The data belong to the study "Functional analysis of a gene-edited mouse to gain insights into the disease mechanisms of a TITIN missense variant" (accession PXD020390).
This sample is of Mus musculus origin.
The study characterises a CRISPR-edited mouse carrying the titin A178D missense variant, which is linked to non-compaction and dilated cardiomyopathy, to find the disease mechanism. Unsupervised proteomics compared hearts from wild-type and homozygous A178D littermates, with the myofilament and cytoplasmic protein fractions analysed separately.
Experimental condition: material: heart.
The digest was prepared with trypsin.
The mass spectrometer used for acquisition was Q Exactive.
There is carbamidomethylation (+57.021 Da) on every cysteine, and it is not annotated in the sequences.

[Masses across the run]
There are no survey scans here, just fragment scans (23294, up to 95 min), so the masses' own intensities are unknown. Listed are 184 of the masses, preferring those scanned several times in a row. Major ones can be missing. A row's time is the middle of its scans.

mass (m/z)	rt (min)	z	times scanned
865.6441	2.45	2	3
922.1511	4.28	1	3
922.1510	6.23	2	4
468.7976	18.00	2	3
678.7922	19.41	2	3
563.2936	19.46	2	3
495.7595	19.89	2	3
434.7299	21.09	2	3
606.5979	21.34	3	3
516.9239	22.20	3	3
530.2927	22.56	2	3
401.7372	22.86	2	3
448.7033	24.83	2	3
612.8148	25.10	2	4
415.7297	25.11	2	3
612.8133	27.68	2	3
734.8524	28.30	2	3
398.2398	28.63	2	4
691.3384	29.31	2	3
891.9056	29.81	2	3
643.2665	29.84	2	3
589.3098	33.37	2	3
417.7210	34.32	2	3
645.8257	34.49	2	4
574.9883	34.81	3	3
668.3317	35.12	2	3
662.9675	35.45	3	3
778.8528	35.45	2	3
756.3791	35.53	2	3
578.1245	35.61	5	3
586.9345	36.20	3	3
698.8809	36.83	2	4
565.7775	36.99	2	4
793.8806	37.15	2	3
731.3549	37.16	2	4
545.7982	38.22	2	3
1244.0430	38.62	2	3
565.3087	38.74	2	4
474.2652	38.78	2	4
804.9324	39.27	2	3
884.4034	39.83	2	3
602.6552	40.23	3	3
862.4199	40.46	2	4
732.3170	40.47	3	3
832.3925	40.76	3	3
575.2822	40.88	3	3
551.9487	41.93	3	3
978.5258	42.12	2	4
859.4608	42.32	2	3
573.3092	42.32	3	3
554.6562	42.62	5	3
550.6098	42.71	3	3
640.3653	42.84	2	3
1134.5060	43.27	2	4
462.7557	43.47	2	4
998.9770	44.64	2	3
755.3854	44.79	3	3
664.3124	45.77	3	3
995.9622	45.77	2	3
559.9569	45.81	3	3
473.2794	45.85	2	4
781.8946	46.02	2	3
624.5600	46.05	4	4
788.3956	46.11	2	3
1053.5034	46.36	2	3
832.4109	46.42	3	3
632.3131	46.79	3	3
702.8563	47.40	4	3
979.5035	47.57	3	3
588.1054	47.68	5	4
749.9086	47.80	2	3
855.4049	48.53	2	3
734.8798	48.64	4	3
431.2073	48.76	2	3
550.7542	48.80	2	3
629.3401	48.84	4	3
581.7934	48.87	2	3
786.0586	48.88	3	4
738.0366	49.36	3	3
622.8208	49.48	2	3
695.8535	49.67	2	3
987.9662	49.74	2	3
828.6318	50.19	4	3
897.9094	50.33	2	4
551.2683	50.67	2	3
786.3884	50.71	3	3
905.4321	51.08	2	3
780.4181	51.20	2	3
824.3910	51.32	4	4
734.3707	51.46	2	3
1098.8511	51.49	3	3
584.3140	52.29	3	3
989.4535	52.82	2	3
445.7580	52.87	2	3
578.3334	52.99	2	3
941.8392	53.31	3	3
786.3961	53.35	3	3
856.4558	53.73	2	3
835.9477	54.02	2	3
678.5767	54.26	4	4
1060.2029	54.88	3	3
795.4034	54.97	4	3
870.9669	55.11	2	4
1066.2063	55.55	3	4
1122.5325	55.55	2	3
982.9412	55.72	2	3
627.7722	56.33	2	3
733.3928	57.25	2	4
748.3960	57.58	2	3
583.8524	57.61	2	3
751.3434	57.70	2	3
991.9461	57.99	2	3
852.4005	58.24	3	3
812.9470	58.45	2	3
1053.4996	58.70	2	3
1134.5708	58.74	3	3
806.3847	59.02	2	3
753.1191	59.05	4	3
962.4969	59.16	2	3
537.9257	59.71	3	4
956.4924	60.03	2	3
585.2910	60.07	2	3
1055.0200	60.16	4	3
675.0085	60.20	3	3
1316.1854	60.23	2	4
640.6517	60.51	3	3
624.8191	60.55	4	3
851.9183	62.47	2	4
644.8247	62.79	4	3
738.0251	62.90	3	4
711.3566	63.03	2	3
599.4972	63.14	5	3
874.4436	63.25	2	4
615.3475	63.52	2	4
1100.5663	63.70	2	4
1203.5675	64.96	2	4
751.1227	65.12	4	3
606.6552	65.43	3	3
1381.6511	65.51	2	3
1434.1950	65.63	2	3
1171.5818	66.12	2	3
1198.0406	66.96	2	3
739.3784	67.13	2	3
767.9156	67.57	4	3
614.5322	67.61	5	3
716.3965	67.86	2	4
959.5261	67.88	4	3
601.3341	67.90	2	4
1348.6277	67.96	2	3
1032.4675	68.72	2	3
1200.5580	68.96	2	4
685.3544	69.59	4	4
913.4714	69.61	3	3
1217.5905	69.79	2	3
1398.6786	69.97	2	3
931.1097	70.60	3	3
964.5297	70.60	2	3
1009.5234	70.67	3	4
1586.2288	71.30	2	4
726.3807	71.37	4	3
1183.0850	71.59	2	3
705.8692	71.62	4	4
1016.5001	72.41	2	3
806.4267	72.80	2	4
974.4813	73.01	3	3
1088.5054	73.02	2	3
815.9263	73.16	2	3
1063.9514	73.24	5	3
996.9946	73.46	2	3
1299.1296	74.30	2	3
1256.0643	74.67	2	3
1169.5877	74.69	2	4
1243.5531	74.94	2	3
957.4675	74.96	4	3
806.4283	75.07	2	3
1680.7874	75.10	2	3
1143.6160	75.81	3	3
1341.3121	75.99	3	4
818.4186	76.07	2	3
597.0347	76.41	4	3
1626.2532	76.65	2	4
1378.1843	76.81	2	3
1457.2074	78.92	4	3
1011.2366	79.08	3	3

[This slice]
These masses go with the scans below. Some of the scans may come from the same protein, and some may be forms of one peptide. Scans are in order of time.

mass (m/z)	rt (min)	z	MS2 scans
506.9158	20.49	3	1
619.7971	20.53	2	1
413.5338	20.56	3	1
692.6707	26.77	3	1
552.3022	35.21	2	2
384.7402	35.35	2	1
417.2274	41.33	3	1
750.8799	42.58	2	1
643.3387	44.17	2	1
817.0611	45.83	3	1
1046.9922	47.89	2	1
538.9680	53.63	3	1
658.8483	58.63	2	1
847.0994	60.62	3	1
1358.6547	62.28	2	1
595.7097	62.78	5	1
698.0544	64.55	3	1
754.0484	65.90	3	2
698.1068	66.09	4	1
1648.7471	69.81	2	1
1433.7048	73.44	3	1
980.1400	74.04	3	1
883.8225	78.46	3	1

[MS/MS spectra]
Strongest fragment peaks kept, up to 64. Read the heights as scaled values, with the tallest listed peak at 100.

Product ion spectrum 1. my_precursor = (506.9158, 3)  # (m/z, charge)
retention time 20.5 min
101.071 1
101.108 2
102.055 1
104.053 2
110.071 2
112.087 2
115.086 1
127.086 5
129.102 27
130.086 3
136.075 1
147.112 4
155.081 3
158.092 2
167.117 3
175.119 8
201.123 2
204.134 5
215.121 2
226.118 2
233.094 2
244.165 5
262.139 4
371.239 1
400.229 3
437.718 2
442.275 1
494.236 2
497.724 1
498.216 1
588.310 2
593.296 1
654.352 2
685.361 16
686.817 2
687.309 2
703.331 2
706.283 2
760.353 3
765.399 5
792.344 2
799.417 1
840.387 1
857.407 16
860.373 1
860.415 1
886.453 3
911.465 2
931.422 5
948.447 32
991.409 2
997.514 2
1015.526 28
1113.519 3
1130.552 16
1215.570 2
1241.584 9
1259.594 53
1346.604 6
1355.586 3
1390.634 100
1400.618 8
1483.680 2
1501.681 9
Assigned peaks:
ion	m/z
y1 +R	175.119
y3 +PQ	400.229
y5 +ST	588.310
y6 +P	685.361
y9 +SSR	1015.526
y10 +D	1130.552
y11 +E	1259.594
y12 +M	1390.634
b8	931.422
y1-NH3	158.092
y8-NH3	911.465
y9-H2O	997.514
y10-NH3	1113.519
y11-H2O	1241.584
y12-H2O++	686.817
y12-NH3++	687.309
a1	101.108
internal PQ	226.118
imm. Q	101.071
imm. E	102.055
imm. M	104.053
imm. R-NH3	112.087
Peptide: KMEDSSRPSTPQR (very strong)

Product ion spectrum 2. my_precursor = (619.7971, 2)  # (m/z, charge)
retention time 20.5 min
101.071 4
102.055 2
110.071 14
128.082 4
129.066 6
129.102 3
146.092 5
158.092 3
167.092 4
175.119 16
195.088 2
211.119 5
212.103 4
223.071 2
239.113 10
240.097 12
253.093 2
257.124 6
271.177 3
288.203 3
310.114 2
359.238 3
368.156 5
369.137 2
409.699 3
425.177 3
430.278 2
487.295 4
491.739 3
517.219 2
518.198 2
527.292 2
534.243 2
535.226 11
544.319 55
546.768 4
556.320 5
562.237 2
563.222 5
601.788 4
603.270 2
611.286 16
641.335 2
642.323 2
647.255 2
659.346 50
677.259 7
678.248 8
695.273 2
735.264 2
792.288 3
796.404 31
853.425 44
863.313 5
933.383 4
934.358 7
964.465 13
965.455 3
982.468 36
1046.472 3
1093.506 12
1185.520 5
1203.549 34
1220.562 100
Assigned peaks:
ion	m/z
y1 +R	175.119
y2 +L	288.203
y3 +A	359.238
y4 +A	430.278
y5 +G	487.295
y6 +G	544.319
y7 +D	659.346
y8 +H	796.404
y9 +G	853.425
y10 +E	982.468
y10++	491.739
b2 +QQ	257.124
b6	695.273
y1-NH3	158.092
y2-NH3	271.177
y6-NH3	527.292
y7-H2O	641.335
y7-NH3	642.323
y10-H2O	964.465
y11-NH3	1093.506
b2-H2O	239.113
b2-NH3	240.097
b3-H2O	368.156
b3-NH3	369.137
b4-H2O	425.177
b5-H2O	562.237
b5-NH3	563.222
b6-H2O	677.259
b6-NH3	678.248
b7-NH3	735.264
b8-NH3	792.288
b10-H2O	933.383
b10-NH3	934.358
b11-H2O	1046.472
a1	101.071
prec-NH3++	611.286
internal GA	129.066
internal GH-CO	167.092
internal GH	195.088
internal HD	253.093
internal GHD	310.114
imm. E	102.055
imm. H	110.071
Peptide: QQEGHDGGAALR (very strong)

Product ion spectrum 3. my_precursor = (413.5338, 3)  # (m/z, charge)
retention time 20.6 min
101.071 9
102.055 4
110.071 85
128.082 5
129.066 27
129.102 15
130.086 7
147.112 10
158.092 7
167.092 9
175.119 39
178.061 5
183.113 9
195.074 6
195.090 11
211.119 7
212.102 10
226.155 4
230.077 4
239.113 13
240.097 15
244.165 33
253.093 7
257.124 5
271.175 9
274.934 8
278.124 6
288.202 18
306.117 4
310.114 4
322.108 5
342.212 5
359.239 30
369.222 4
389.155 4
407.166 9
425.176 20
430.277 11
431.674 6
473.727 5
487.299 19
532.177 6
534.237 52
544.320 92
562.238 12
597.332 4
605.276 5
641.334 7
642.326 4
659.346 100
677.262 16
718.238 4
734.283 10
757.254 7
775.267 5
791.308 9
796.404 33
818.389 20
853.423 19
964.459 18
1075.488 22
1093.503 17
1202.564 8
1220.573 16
Same neutral mass as scan 2, in a different charge state and at about the same time. Recurring here: that scan's y2, y3, y4, y5, y6, y7, y8 and y9.
Assigned peaks:
ion	m/z
y1 +R	175.119
y2 +L	288.202
y3 +A	359.239
y4 +A	430.277
y5 +G	487.299
y6 +G	544.320
y7 +D	659.346
y8 +H	796.404
y9 +G	853.423
b2 +QQ	257.124
y1-NH3	158.092
y2-NH3	271.175
y3-NH3	342.212
y7-H2O	641.334
y7-NH3	642.326
y10-H2O	964.459
y11-NH3	1093.503
b2-H2O	239.113
b2-NH3	240.097
b4-H2O	425.176
b5-H2O	562.238
b6-H2O	677.262
b7-H2O	734.283
b8-H2O	791.308
b9-H2O++	431.674
a1	101.071
internal GA	129.066
internal DGG	230.077
internal HD	253.093
internal GHD	310.114
imm. E	102.055
imm. H	110.071
Peptide: QQEGHDGGAALR (very strong)

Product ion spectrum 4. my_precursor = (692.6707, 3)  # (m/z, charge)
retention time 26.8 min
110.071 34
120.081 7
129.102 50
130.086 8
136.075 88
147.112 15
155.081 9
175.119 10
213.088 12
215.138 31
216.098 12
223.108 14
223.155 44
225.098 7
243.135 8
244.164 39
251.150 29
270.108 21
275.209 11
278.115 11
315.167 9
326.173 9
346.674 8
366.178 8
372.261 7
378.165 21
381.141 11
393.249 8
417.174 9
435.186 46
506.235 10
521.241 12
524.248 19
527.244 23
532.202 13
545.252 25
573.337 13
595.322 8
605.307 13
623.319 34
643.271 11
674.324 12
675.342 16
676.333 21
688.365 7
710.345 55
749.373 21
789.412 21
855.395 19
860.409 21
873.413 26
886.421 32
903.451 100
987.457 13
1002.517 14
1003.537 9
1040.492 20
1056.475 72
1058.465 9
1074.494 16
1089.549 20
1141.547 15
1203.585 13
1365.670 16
Assigned peaks:
ion	m/z
y1 +K	147.112
y2 +P	244.164
y3 +K	372.261
y5 +NS	573.337
y6 +D	688.365
y7 +T	789.412
y8 +N	903.451
y9 +V	1002.517
y10 +S	1089.549
y11 +N	1203.585
b2 +HI	251.150
b3 +N[+0.9840]	366.178
b5 +GT	524.248
b6 +V	623.319
b7 +S	710.345
b8 +Y	873.413
b9 +N	987.457
b10 +S	1074.494
y1-H2O	129.102
y1-NH3	130.086
y8-NH3	886.421
b5-H2O	506.235
b6-H2O	605.307
b7-H2O++	346.674
b8-H2O	855.395
b10-H2O	1056.475
a2	223.155
a6	595.322
internal NT	216.098
internal YN	278.115
internal VNT	315.167
imm. H	110.071
imm. Y	136.075
Peptide: HIN[+0.9840]GTVSYNSVNTDNSKPK (very strong)

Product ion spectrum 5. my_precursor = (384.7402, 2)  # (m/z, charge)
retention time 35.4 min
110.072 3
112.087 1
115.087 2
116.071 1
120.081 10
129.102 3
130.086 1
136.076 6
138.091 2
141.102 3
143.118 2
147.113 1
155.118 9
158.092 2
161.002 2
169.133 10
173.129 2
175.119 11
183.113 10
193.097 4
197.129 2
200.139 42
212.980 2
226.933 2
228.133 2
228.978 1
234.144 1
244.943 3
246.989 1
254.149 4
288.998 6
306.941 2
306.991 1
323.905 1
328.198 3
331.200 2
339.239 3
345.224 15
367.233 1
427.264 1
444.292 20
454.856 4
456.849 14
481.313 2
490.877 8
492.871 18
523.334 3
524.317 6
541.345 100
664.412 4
Assigned peaks:
ion	m/z
y1 +R	175.119
y3 +GL	345.224
y4 +V	444.292
y5 +P	541.345
b2 +NL	228.133
y1-NH3	158.092
y3-NH3	328.198
y4-NH3	427.264
y5-NH3	524.317
a2	200.139
internal PV-CO	169.133
internal PV	197.129
internal PVG	254.149
internal LPVG	367.233
imm. R-NH3	112.087
Peptide: NLPVGLR (strong)

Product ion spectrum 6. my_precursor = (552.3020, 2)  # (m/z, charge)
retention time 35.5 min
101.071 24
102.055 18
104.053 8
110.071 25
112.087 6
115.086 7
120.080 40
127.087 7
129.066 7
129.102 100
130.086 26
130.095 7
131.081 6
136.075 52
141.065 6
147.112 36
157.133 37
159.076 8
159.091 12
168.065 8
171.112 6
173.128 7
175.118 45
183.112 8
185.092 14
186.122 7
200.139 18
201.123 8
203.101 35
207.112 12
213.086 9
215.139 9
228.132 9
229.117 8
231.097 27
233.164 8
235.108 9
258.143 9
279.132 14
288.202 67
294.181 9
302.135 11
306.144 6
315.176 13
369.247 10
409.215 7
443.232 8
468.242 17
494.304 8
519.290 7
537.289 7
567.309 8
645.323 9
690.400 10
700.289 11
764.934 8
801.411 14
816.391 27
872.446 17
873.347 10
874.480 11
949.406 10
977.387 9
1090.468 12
Assigned peaks: nothing assigned
Peptide: unassigned

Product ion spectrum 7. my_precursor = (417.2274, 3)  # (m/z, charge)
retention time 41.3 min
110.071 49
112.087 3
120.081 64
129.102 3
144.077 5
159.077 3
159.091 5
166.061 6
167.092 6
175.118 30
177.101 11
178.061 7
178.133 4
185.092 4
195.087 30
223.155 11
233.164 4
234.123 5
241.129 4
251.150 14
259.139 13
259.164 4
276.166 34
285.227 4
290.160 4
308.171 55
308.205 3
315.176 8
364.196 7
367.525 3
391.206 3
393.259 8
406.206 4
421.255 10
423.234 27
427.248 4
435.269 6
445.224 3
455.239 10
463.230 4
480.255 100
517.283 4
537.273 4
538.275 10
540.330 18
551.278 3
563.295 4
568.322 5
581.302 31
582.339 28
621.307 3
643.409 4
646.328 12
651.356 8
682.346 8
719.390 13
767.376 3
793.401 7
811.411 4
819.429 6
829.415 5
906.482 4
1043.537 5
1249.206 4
Assigned peaks:
ion	m/z
y1 +R	175.118
y2 +T	276.166
y3 +F	423.234
y4 +G	480.255
y5 +T	581.302
y6 +T	682.346
y7 +F	829.415
b3 +LGH	308.171
b4 +I	421.255
b5 +F	568.322
b10++	538.275
y2-NH3	259.139
y3-NH3	406.206
y4-NH3	463.230
y5-H2O	563.295
y7-H2O	811.411
b3-H2O	290.160
b6-H2O	651.356
a4	393.259
a5	540.330
internal TG	159.077
internal GH-CO	167.092
internal GH	195.087
internal HI-CO	223.155
internal HI	251.150
internal GHIF	455.239
imm. H	110.071
imm. R-NH3	112.087
imm. F	120.081
Peptide: LGHIFTTGFTR (very strong)

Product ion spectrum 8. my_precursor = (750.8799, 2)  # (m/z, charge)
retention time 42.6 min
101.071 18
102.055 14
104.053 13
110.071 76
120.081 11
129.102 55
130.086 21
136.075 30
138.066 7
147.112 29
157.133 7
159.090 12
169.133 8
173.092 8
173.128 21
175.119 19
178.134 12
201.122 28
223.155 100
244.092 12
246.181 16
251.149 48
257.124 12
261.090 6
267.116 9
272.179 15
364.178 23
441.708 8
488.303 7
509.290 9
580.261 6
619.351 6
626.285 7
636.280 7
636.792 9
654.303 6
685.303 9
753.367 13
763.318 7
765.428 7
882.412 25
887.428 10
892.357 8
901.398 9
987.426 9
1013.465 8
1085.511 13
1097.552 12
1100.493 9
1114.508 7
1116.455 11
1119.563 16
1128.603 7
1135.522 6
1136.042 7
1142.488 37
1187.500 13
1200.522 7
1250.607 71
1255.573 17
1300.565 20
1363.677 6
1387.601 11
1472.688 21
Assigned peaks:
ion	m/z
y1 +K	147.112
y2 +V	246.181
y4 +EI	488.303
y5 +M	619.351
y10	1119.563
y11 +M	1250.607
y12 +I	1363.677
b2 +HI	251.149
b6	654.303
b7 +V	753.367
b8 +E	882.412
b8++	441.708
b9 +M	1013.465
b10 +E	1142.488
b11 +I	1255.573
y1-H2O	129.102
y1-NH3	130.086
b3-H2O	364.178
b6-H2O	636.280
a2	223.155
internal EM	261.090
imm. Q	101.071
imm. E	102.055
imm. M	104.053
imm. H	110.071
Peptide: HIMGSQVEMEIVK (very strong)

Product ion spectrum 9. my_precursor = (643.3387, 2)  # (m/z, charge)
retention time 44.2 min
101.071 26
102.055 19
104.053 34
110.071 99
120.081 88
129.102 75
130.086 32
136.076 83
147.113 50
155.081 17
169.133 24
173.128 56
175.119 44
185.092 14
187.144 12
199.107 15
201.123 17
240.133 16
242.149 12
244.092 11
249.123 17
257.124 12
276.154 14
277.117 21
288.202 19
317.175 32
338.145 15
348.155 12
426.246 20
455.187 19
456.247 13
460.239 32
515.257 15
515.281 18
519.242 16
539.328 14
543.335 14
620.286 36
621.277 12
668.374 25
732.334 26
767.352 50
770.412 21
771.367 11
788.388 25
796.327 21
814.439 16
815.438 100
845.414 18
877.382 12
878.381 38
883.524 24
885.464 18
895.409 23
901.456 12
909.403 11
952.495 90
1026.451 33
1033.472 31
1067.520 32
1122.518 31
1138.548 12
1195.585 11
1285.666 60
Assigned peaks:
ion	m/z
y1 +R	175.119
y4 +PGP	426.246
y5 +L	539.328
y6 +E	668.374
y7 +F	815.438
y8 +H	952.495
prec	1285.666
imm. E	102.055
imm. H	110.071
imm. F	120.081
imm. Y	136.076
Peptide: LGYHFELPGPR (very strong)
Probable co-eluting peptide: QKFETPGIMQFTNEEK (3+), giving y1 147.113, y2 276.154, y4 519.242, y5 620.286, y6 767.352, b7 788.388, y7 895.409, y8 1026.451

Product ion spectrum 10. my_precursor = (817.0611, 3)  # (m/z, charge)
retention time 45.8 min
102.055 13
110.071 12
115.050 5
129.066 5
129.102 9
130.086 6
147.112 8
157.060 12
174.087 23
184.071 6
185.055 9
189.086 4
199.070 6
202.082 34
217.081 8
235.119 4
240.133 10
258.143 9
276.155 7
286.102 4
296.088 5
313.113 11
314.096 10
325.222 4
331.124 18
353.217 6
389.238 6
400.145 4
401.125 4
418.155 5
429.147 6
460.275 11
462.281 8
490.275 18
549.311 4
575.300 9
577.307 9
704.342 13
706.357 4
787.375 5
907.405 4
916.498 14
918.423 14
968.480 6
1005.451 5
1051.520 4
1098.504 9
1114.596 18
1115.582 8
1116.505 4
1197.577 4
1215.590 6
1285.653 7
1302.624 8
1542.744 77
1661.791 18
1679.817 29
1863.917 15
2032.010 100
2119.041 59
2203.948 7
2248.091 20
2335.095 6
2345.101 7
Assigned peaks:
ion	m/z
y1 +K	147.112
y2 +E	276.155
y3 +L	389.238
y4 +A	460.275
y5 +D	575.300
y6 +E	704.342
y8 +VI	916.498
y10 +PT	1114.596
y12 +GN	1285.653
y14 +PC	1542.744
y17 +AIH	1863.917
y19 +PA	2032.010
y20 +S	2119.041
y21 +E	2248.091
b2 +NS	202.082
b3 +E	331.124
b4 +S	418.155
y1-H2O	129.102
y1-NH3	130.086
y2-H2O	258.143
y15-H2O	1661.791
y20-NH3++	1051.520
b2-H2O	184.071
b2-NH3	185.055
b3-H2O	313.113
b3-NH3	314.096
b4-H2O	400.145
b4-NH3	401.125
a2	174.087
internal SE-CO	189.086
internal SE-H2O	199.070
internal SE	217.081
internal HP	235.119
internal PAA	240.133
internal PAAI	353.217
internal PAAIH	490.275
imm. E	102.055
imm. H	110.071
Peptide: NSESPAAIHPCGNPTVIEDALEK (very strong)

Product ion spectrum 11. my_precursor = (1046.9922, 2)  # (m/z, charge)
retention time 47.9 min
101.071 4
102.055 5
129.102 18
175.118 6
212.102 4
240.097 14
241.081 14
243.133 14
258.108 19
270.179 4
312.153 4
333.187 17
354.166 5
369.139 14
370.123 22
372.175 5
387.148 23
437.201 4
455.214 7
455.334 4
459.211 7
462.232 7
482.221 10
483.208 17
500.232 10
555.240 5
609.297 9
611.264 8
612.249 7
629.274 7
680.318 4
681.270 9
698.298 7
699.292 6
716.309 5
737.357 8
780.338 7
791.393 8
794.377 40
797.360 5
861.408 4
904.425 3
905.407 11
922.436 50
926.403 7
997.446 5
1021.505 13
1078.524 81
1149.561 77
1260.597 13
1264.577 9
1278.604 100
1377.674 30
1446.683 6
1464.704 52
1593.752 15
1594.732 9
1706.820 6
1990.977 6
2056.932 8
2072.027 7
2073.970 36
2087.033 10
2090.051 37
Assigned peaks:
ion	m/z
y1 +R	175.118
y3 +GT	333.187
y4 +E	462.232
y5 +F	609.297
y7 +GA	737.357
y8 +G	794.377
y9 +Q	922.436
y10 +V	1021.505
y11 +G	1078.524
y12 +A	1149.561
y13 +E	1278.604
y14 +V	1377.674
y15 +S	1464.704
y16 +E	1593.752
y17 +L	1706.820
b2 +QE	258.108
b3 +E	387.148
b4 +L	500.232
b5 +E	629.274
b6 +S	716.309
y9-H2O	904.425
y9-NH3	905.407
y13-H2O	1260.597
y15-H2O	1446.683
b2-H2O	240.097
b2-NH3	241.081
b3-H2O	369.139
b3-NH3	370.123
b4-H2O	482.221
b4-NH3	483.208
b5-H2O	611.264
b5-NH3	612.249
b6-H2O	698.298
b7-H2O	797.360
b8-H2O	926.403
b9-H2O	997.446
a1	101.071
internal EL	243.133
internal EEL-H2O	354.166
internal EEL	372.175
imm. E	102.055
Peptide: QEELESVEAGVQGGAFEGTR (very strong)

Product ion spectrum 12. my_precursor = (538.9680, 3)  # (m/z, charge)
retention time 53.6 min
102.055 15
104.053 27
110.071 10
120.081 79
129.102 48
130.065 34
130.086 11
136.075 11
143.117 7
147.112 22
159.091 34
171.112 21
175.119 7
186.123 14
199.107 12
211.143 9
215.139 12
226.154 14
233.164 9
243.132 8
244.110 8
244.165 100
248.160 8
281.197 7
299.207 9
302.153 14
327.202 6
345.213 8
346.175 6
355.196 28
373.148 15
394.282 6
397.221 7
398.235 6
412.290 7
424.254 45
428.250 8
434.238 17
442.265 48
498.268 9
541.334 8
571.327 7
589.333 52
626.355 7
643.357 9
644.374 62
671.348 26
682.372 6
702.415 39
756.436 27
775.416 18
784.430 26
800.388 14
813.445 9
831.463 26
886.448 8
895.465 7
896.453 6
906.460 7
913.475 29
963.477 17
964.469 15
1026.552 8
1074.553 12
Assigned peaks:
ion	m/z
y1 +K	147.112
y2 +P	244.165
y3 +T	345.213
y4 +P	442.265
y5 +F	589.333
y6 +L	702.415
y7 +E	831.463
y9 +GW	1074.553
b2 +IG	171.112
b3 +K	299.207
b4 +L	412.290
b5 +E	541.334
b7 +GW	784.430
b8 +E	913.475
b9 +L	1026.552
y1-H2O	129.102
y1-NH3	130.086
y2-H2O	226.154
y3-H2O	327.202
y4-H2O	424.254
y5-H2O	571.327
y7-H2O	813.445
b3-H2O	281.197
b4-H2O	394.282
b8-H2O	895.465
b8-NH3	896.453
a2	143.117
a7	756.436
internal GK	186.123
internal PT	199.107
internal LE-CO	215.139
internal LE	243.132
internal FPT	346.175
internal EGW	373.148
internal GKLE	428.250
imm. E	102.055
imm. F	120.081
imm. W	159.091
Peptide: IGKLEGWELFPTPK (very strong)

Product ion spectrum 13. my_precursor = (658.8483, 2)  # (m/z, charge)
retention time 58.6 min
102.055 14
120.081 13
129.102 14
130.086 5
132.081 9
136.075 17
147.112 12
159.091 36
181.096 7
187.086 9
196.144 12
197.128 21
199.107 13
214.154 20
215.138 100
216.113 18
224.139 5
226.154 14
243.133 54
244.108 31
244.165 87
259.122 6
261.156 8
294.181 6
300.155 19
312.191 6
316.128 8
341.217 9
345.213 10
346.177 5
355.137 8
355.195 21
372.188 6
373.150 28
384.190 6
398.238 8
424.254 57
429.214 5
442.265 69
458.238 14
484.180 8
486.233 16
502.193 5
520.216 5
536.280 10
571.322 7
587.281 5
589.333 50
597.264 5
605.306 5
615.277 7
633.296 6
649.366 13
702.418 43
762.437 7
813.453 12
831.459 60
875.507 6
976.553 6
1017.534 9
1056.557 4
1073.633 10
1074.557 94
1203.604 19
Compared with scan 12, this peptide measures about 298.20 Da lighter. The peaks in common include that scan's y1, y2, y3, y4, y5, y6, y7 and y9. Shifted by that mass: scan 12's b5 to 243.133 (b2 here), b7 to 486.233 (b4 here), b8 to 615.277 (b5 here).
Assigned peaks:
ion	m/z
y1 +K	147.112
y2 +P	244.165
y3 +T	345.213
y4 +P	442.265
y5 +F	589.333
y6 +L	702.418
y7 +E	831.459
y8 +W	1017.534
y9 +G	1074.557
y10 +E	1203.604
b2 +LE	243.133
b3 +G	300.155
b4 +W	486.233
b5 +E	615.277
y1-H2O	129.102
y1-NH3	130.086
y2-H2O	226.154
y4-H2O	424.254
y5-H2O	571.322
y7-H2O	813.453
y9-H2O	1056.557
b5-H2O	597.264
a2	215.138
a4	458.238
a5	587.281
internal PT-H2O	181.096
internal PT	199.107
internal GW-CO	216.113
internal GW	244.108
internal WE	316.128
internal FPT	346.177
internal EGW-H2O	355.137
internal EGW	373.150
internal WEL	429.214
internal EGWE	502.193
imm. E	102.055
imm. F	120.081
imm. W	159.091
Peptide: LEGWELFPTPK (very strong)
Probable co-eluting peptide: QLPTLILFQGGK (2+), giving y3 261.156, y5 536.280, y6 649.366, y10 1073.633

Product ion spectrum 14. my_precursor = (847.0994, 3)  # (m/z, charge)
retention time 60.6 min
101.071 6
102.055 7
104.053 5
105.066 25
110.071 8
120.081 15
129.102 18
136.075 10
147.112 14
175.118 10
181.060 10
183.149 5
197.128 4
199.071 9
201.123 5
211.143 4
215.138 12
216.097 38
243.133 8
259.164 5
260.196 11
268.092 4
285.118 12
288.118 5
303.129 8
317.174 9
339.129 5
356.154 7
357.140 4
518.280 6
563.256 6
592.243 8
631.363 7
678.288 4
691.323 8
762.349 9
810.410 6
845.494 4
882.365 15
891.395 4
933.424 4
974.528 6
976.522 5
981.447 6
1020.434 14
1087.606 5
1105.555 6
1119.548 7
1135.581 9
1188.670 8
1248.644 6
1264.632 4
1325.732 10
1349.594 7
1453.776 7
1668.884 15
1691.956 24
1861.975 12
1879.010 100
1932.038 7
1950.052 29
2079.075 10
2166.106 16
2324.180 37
Assigned peaks:
ion	m/z
y1 +K	147.112
y2 +I	260.196
y4 +EE	518.280
y5 +L	631.363
y7 +TL	845.494
y8 +E	974.528
y9 +L	1087.606
y10 +T	1188.670
y11 +H	1325.732
y12 +Q	1453.776
y14 +SQ	1668.884
y16 +PL	1879.010
y17 +A	1950.052
y18 +E	2079.075
y19 +S	2166.106
y21 +SA	2324.180
b2 +SQ	216.097
b3 +S	303.129
y1-H2O	129.102
y16-NH3	1861.975
y17-H2O	1932.038
b2-NH3	199.071
b3-H2O	285.118
b4-H2O	356.154
b4-NH3	357.140
internal PL-CO	183.149
internal TL-H2O	197.128
internal LS	201.123
internal PL	211.143
internal TL	215.138
internal LE	243.133
internal ASE	288.118
imm. Q	101.071
imm. E	102.055
imm. H	110.071
Peptide: SQSASEAPLSQQHTLETLLEEIK (very strong)

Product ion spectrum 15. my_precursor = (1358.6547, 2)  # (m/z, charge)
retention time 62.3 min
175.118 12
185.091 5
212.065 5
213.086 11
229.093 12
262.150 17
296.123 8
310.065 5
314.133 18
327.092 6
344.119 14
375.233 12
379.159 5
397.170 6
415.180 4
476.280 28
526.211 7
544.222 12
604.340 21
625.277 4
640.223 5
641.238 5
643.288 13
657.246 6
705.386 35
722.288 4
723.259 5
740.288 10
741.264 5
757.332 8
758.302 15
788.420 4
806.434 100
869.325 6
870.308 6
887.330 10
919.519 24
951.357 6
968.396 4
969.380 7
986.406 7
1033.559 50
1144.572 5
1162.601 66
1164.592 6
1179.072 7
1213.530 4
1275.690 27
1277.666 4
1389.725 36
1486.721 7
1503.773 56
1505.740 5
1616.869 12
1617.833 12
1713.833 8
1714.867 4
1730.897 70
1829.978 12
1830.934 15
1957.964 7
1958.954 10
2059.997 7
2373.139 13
Assigned peaks:
ion	m/z
y1 +R	175.118
y2 +S	262.150
y3 +L	375.233
y4 +T	476.280
y5 +Q	604.340
y6 +T	705.386
y7 +T	806.434
y8 +I	919.519
y9 +N	1033.559
y10 +E	1162.601
y11 +I	1275.690
y12 +N	1389.725
y13 +N	1503.773
y14 +L	1616.869
y15 +N	1730.897
y16 +V	1829.978
b2 +NN	229.093
b3 +D	344.119
b6 +PDT	657.246
b7 +T	758.302
b8 +E	887.330
b9 +V	986.406
b11 +NL	1213.530
y7-H2O	788.420
b2-NH3	212.065
b3-NH3	327.092
b6-NH3	640.223
b7-H2O	740.288
b7-NH3	741.264
b8-H2O	869.325
b8-NH3	870.308
b9-H2O	968.396
b9-NH3	969.380
internal DP-CO	185.091
internal DP	213.086
internal PDT-H2O	296.123
internal PDT	314.133
internal PDTT	415.180
internal PDTTE	544.222
internal PDTTEV	643.288
Peptide: NNDPDTTEVNLNNIENITTQTLSR (very strong)

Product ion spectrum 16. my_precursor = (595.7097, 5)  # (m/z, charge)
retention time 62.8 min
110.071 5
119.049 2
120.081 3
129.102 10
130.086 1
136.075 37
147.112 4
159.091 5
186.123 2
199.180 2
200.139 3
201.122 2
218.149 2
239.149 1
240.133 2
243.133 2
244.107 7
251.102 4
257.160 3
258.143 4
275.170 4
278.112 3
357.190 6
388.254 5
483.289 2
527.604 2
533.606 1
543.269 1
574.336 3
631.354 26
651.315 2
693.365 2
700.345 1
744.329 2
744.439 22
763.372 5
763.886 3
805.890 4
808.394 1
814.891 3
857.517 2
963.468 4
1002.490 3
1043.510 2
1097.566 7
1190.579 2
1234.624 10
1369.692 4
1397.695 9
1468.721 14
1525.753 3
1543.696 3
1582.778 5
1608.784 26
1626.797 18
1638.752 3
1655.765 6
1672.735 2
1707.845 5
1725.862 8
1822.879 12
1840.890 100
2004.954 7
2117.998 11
Assigned peaks:
ion	m/z
y1 +K	147.112
y2 +Q	275.170
y3 +L	388.254
y4 +W	574.336
y5 +G	631.354
y6 +L	744.439
y7 +I	857.517
b2 +GK	186.123
b6	651.315
b10	1097.566
b11 +H	1234.624
b12 +Y	1397.695
b13 +A	1468.721
b14 +G	1525.753
b14++	763.372
b15 +T	1626.797
b16 +V	1725.862
b17 +D	1840.890
b18++ +Y	1002.490
b19 +N	2117.998
y1-H2O	129.102
y1-NH3	130.086
y2-H2O	257.160
y2-NH3	258.143
b15-H2O	1608.784
b16-H2O	1707.845
b17-H2O	1822.879
a12	1369.692
internal SL	201.122
internal GW	244.107
internal YN	278.112
internal LGW	357.190
imm. H	110.071
imm. F	120.081
imm. Y	136.075
imm. W	159.091
Peptide: GKQEAHFSLVHYAGTVDYNILGWLQK (very strong)

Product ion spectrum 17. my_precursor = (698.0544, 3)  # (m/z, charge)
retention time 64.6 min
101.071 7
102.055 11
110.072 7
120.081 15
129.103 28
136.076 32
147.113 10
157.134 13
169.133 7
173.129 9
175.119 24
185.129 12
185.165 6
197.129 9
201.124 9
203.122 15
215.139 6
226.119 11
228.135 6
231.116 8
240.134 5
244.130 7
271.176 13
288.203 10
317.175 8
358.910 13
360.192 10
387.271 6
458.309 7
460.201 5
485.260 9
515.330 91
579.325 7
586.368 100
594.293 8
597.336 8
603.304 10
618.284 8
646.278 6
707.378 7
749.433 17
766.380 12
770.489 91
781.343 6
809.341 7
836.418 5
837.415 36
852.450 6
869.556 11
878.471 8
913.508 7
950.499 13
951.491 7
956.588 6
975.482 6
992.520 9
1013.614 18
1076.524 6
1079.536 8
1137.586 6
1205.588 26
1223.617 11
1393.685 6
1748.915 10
Assigned peaks:
ion	m/z
y1 +R	175.119
y2 +I	288.203
y3 +V	387.271
y4 +A	458.309
y5 +G	515.330
y6 +A	586.368
y8 +AI	770.489
y9 +V	869.556
y10 +S	956.588
y11 +G	1013.614
b2 +DK	244.130
b6	766.380
b7 +A	837.415
b8 +L	950.499
b9 +E	1079.536
y2-NH3	271.176
b2-H2O	226.119
b11-H2O	1205.588
internal AL-CO	157.134
internal PV-CO	169.133
internal AL	185.129
internal PV	197.129
internal GAV	228.135
internal PVY	360.192
internal PVYYA	594.293
internal PVYYAL	707.378
imm. E	102.055
imm. Y	136.076
Peptide: DKPVYYALEGSVAIAGAVIR (very strong)

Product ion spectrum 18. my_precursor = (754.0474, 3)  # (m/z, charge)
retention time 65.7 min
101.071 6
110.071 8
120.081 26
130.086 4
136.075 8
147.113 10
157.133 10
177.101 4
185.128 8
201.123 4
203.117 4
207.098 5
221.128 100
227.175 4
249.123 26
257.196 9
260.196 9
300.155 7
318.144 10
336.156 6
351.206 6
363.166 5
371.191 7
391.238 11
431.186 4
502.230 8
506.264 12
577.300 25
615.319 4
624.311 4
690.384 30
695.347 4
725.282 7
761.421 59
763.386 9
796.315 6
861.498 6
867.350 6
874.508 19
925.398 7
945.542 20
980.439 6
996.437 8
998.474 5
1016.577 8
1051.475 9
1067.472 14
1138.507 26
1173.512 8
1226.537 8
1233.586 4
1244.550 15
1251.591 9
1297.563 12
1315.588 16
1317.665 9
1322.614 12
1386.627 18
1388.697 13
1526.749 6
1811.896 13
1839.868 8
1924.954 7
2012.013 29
Assigned peaks:
ion	m/z
y1 +K	147.113
y2 +L	260.196
y3 +M	391.238
y4 +D	506.264
y5 +A	577.300
y6 +I	690.384
y7 +A	761.421
y8 +I	874.508
y9 +A	945.542
y10 +A	1016.577
y13 +DDA	1317.665
y14 +A	1388.697
y15++ +H	763.386
y18 +ANT	1811.896
y20 +SL	2012.013
b2 +TF	249.123
b3 +S	336.156
b11	1173.512
b12 +A	1244.550
b13 +A	1315.588
b14 +A	1386.627
y1-NH3	130.086
b3-H2O	318.144
b12-H2O	1226.537
a2	221.128
internal LA-CO	157.133
internal LA	185.128
internal SL	201.123
internal IAD	300.155
internal AIAD	371.191
imm. H	110.071
imm. F	120.081
Peptide: TFSLANTHADDAAAIAIADMLK (very strong)

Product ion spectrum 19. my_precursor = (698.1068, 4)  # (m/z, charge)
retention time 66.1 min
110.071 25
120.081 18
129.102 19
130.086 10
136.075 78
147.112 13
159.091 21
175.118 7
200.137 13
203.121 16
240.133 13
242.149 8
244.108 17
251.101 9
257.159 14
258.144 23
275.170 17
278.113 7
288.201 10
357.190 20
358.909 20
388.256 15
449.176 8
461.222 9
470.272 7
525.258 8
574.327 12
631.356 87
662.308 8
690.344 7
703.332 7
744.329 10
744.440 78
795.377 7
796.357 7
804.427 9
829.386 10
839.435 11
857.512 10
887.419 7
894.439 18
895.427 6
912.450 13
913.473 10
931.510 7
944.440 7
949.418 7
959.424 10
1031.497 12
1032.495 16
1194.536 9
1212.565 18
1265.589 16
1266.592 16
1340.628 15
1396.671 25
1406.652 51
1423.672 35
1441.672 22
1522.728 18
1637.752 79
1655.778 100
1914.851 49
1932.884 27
Against scan 16, the neutral mass is about 185.11 Da lighter. The peaks in common include that scan's y1, y2, y3, y4, y5, y6 and y7. Moved by the same mass: that scan's b10 to 912.450 (b8 here), b12 to 1212.565 (b10 here), b14 to 1340.628 (b12 here), b15 to 1441.672 (b13 here), b17 to 1655.778 (b15 here).
Assigned peaks:
ion	m/z
y1 +K	147.112
y2 +Q	275.170
y3 +L	388.256
y4 +W	574.327
y5 +G	631.356
y6 +L	744.440
y7 +I	857.512
b8	912.450
b9++ +H	525.258
b10 +Y	1212.565
b12 +AG	1340.628
b13 +T	1441.672
b15 +VD	1655.778
b17 +YN	1932.884
y1-H2O	129.102
y1-NH3	130.086
y2-H2O	257.159
y2-NH3	258.144
b4-NH3	449.176
b7-H2O	795.377
b7-NH3	796.357
b8-H2O	894.439
b8-NH3	895.427
b9-H2O	1031.497
b9-NH3	1032.495
b11-H2O	1265.589
b11-NH3	1266.592
b12-NH3++	662.308
b13-H2O	1423.672
b14-H2O	1522.728
b15-H2O	1637.752
b17-H2O	1914.851
internal LQ	242.149
internal GW	244.108
internal YN	278.113
internal LGW	357.190
internal ILGW	470.272
imm. H	110.071
imm. F	120.081
imm. Y	136.075
imm. W	159.091
Peptide: QEAHFSLVHYAGTVDYNILGWLQK (very strong)

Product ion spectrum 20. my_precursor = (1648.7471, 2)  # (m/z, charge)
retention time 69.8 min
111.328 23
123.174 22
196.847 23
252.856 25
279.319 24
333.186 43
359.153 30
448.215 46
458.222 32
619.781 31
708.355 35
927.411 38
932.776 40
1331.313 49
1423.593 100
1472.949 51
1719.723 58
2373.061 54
Assigned peaks:
ion	m/z
y3 +ASR	333.186
y4 +D	448.215
y6 +FI	708.355
y12	1423.593
internal TEQV	458.222
Peptide: FTEQVEAAVEALSSDPAQPMDENEFIDASR (weak)

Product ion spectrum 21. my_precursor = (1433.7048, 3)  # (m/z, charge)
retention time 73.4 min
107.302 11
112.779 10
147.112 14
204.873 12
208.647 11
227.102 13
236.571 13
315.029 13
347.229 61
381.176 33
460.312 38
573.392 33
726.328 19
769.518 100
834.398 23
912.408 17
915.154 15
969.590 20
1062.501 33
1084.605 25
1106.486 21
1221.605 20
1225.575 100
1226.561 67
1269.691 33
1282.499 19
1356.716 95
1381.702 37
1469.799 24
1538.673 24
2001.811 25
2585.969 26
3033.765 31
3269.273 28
Assigned peaks:
ion	m/z
y1 +K	147.112
y3 +SL	347.229
y4 +I	460.312
y5 +L	573.392
y7 +PV	769.518
y9 +AE	969.590
y10 +D	1084.605
y12 +GQ	1269.691
y13 +S	1356.716
y14 +L	1469.799
b7	834.398
b9 +DL	1062.501
b10 +Y	1225.575
b13 +PDT	1538.673
internal PE	227.102
internal PGPE	381.176
Peptide: KSDLFQDDLYPDTPGPEPALEADEWLSGQDAEPVLISLK (strong)

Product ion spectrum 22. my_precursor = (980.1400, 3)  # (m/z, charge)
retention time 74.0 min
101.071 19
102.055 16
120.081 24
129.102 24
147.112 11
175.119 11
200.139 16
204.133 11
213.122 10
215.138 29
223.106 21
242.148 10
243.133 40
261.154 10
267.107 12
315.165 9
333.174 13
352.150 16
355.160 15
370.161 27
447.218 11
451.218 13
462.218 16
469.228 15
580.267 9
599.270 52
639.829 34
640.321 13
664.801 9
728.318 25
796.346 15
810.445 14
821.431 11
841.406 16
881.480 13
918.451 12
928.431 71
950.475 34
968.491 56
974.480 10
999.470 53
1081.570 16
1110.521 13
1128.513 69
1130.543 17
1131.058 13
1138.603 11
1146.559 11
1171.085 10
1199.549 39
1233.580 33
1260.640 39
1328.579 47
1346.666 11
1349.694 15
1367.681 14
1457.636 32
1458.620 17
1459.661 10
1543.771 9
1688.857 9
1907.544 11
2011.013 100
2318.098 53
Assigned peaks: nothing assigned
Peptide: not identified

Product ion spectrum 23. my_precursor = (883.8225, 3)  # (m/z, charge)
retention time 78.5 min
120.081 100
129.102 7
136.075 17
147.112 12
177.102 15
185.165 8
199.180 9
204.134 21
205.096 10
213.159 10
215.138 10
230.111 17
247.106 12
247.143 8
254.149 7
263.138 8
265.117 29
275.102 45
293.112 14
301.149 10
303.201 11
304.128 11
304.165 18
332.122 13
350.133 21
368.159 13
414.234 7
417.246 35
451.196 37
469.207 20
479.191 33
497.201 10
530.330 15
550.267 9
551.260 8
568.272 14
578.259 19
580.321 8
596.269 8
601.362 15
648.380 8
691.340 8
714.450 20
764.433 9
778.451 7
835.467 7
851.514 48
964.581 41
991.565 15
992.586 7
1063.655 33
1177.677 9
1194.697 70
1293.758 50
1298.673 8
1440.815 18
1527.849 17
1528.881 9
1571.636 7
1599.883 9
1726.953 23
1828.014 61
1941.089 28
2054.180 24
Assigned peaks:
ion	m/z
y1 +K	147.112
y2 +G	204.134
y3 +V	303.201
y4 +N	417.246
y5 +I	530.330
y6 +A	601.362
y7 +L	714.450
y8 +H	851.514
y9 +L	964.581
y10 +V	1063.655
y11 +M	1194.697
y12 +V	1293.758
y13 +F	1440.815
y14 +S	1527.849
y14++	764.433
y16++ +AA	835.467
y17 +G	1726.953
y18 +T	1828.014
y19 +L	1941.089
y20 +L	2054.180
b2 +EY	293.112
b3 +G	350.133
b4 +F	497.201
b5 +V	596.269
y1-H2O	129.102
y11-NH3	1177.677
b2-H2O	275.102
b3-H2O	332.122
b4-H2O	479.191
b5-H2O	578.259
b6-H2O	691.340
a2	265.117
a4	469.207
a5	568.272
internal GF-CO	177.102
internal VL-CO	185.165
internal GF	205.096
internal VL	213.159
internal LT	215.138
internal TGA	230.111
internal FV	247.143
internal TGAA	301.149
internal GFV	304.165
internal YGF	368.159
imm. F	120.081
imm. Y	136.075
Peptide: EYGFVLLTGAASFVMVLHLAINVGK (very strong)

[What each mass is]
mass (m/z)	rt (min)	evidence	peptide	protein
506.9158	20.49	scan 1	KMEDSSRPSTPQR	Lmod2
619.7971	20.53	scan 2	QQEGHDGGAALR	Lmod2
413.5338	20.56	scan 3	QQEGHDGGAALR	Lmod2
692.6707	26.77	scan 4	HIN[+0.9840]GTVSYNSVNTDNSKPK	Lmod2
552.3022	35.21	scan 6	unknown	-
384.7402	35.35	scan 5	NLPVGLR	Lmod2
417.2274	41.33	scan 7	LGHIFTTGFTR	Coro6 (or a close relative)
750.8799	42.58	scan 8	HIMGSQVEMEIVK	Lmod2
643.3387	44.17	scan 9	LGYHFELPGPR	Lmod2
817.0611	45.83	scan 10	NSESPAAIHPCGNPTVIEDALEK	Lmod2
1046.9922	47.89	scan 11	QEELESVEAGVQGGAFEGTR	Ehd2
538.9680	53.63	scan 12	IGKLEGWELFPTPK	Ndufa11
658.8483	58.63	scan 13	LEGWELFPTPK	Ndufa11
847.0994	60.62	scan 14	SQSASEAPLSQQHTLETLLEEIK	Coro6
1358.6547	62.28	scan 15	NNDPDTTEVNLNNIENITTQTLSR	Lmod2
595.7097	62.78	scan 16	GKQEAHFSLVHYAGTVDYNILGWLQK	Myh7
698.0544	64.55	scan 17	DKPVYYALEGSVAIAGAVIR	Gk
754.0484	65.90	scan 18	TFSLANTHADDAAAIAIADMLK	Lmod2
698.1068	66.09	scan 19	QEAHFSLVHYAGTVDYNILGWLQK	Myh7
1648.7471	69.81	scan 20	FTEQVEAAVEALSSDPAQPMDENEFIDASR (uncertain)	Ctnna1, if the peptide is right
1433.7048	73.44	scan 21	KSDLFQDDLYPDTPGPEPALEADEWLSGQDAEPVLISLK	Coro6 (or a close relative)
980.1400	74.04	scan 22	unknown	-
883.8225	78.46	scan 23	EYGFVLLTGAASFVMVLHLAINVGK	Mgst3

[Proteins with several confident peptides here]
- Scans 1, 2, 3, 4, 5, 8, 9, 10, 15 and 18: 9 peptides of Leiomodin-2 (Lmod2, Q3UHZ5). These scans cover residues 45-51, 150-168, 190-212, 215-238, 251-272, 315-327, 338-348, 372-383 and 510-522 of its 550 residues.
- Scans 7, 14 and 21: 3 peptides of Isoform D of Coronin-6 (Coro6, Q920M5-4). These scans cover residues 230-240, 354-392 and 422-444 of its 472 residues. 2 of the peptides could also come from a close relative.
- Scans 12 and 13: 2 peptides of NADH dehydrogenase [ubiquinone] 1 alpha subcomplex subunit 11 (Ndufa11, Q9D8B4). These scans cover residues 127-140 of its 141 residues.
- Scans 16 and 19: 2 peptides of Myosin-7 (Myh7, Q91Z83). These scans cover residues 571-596 of its 1935 residues.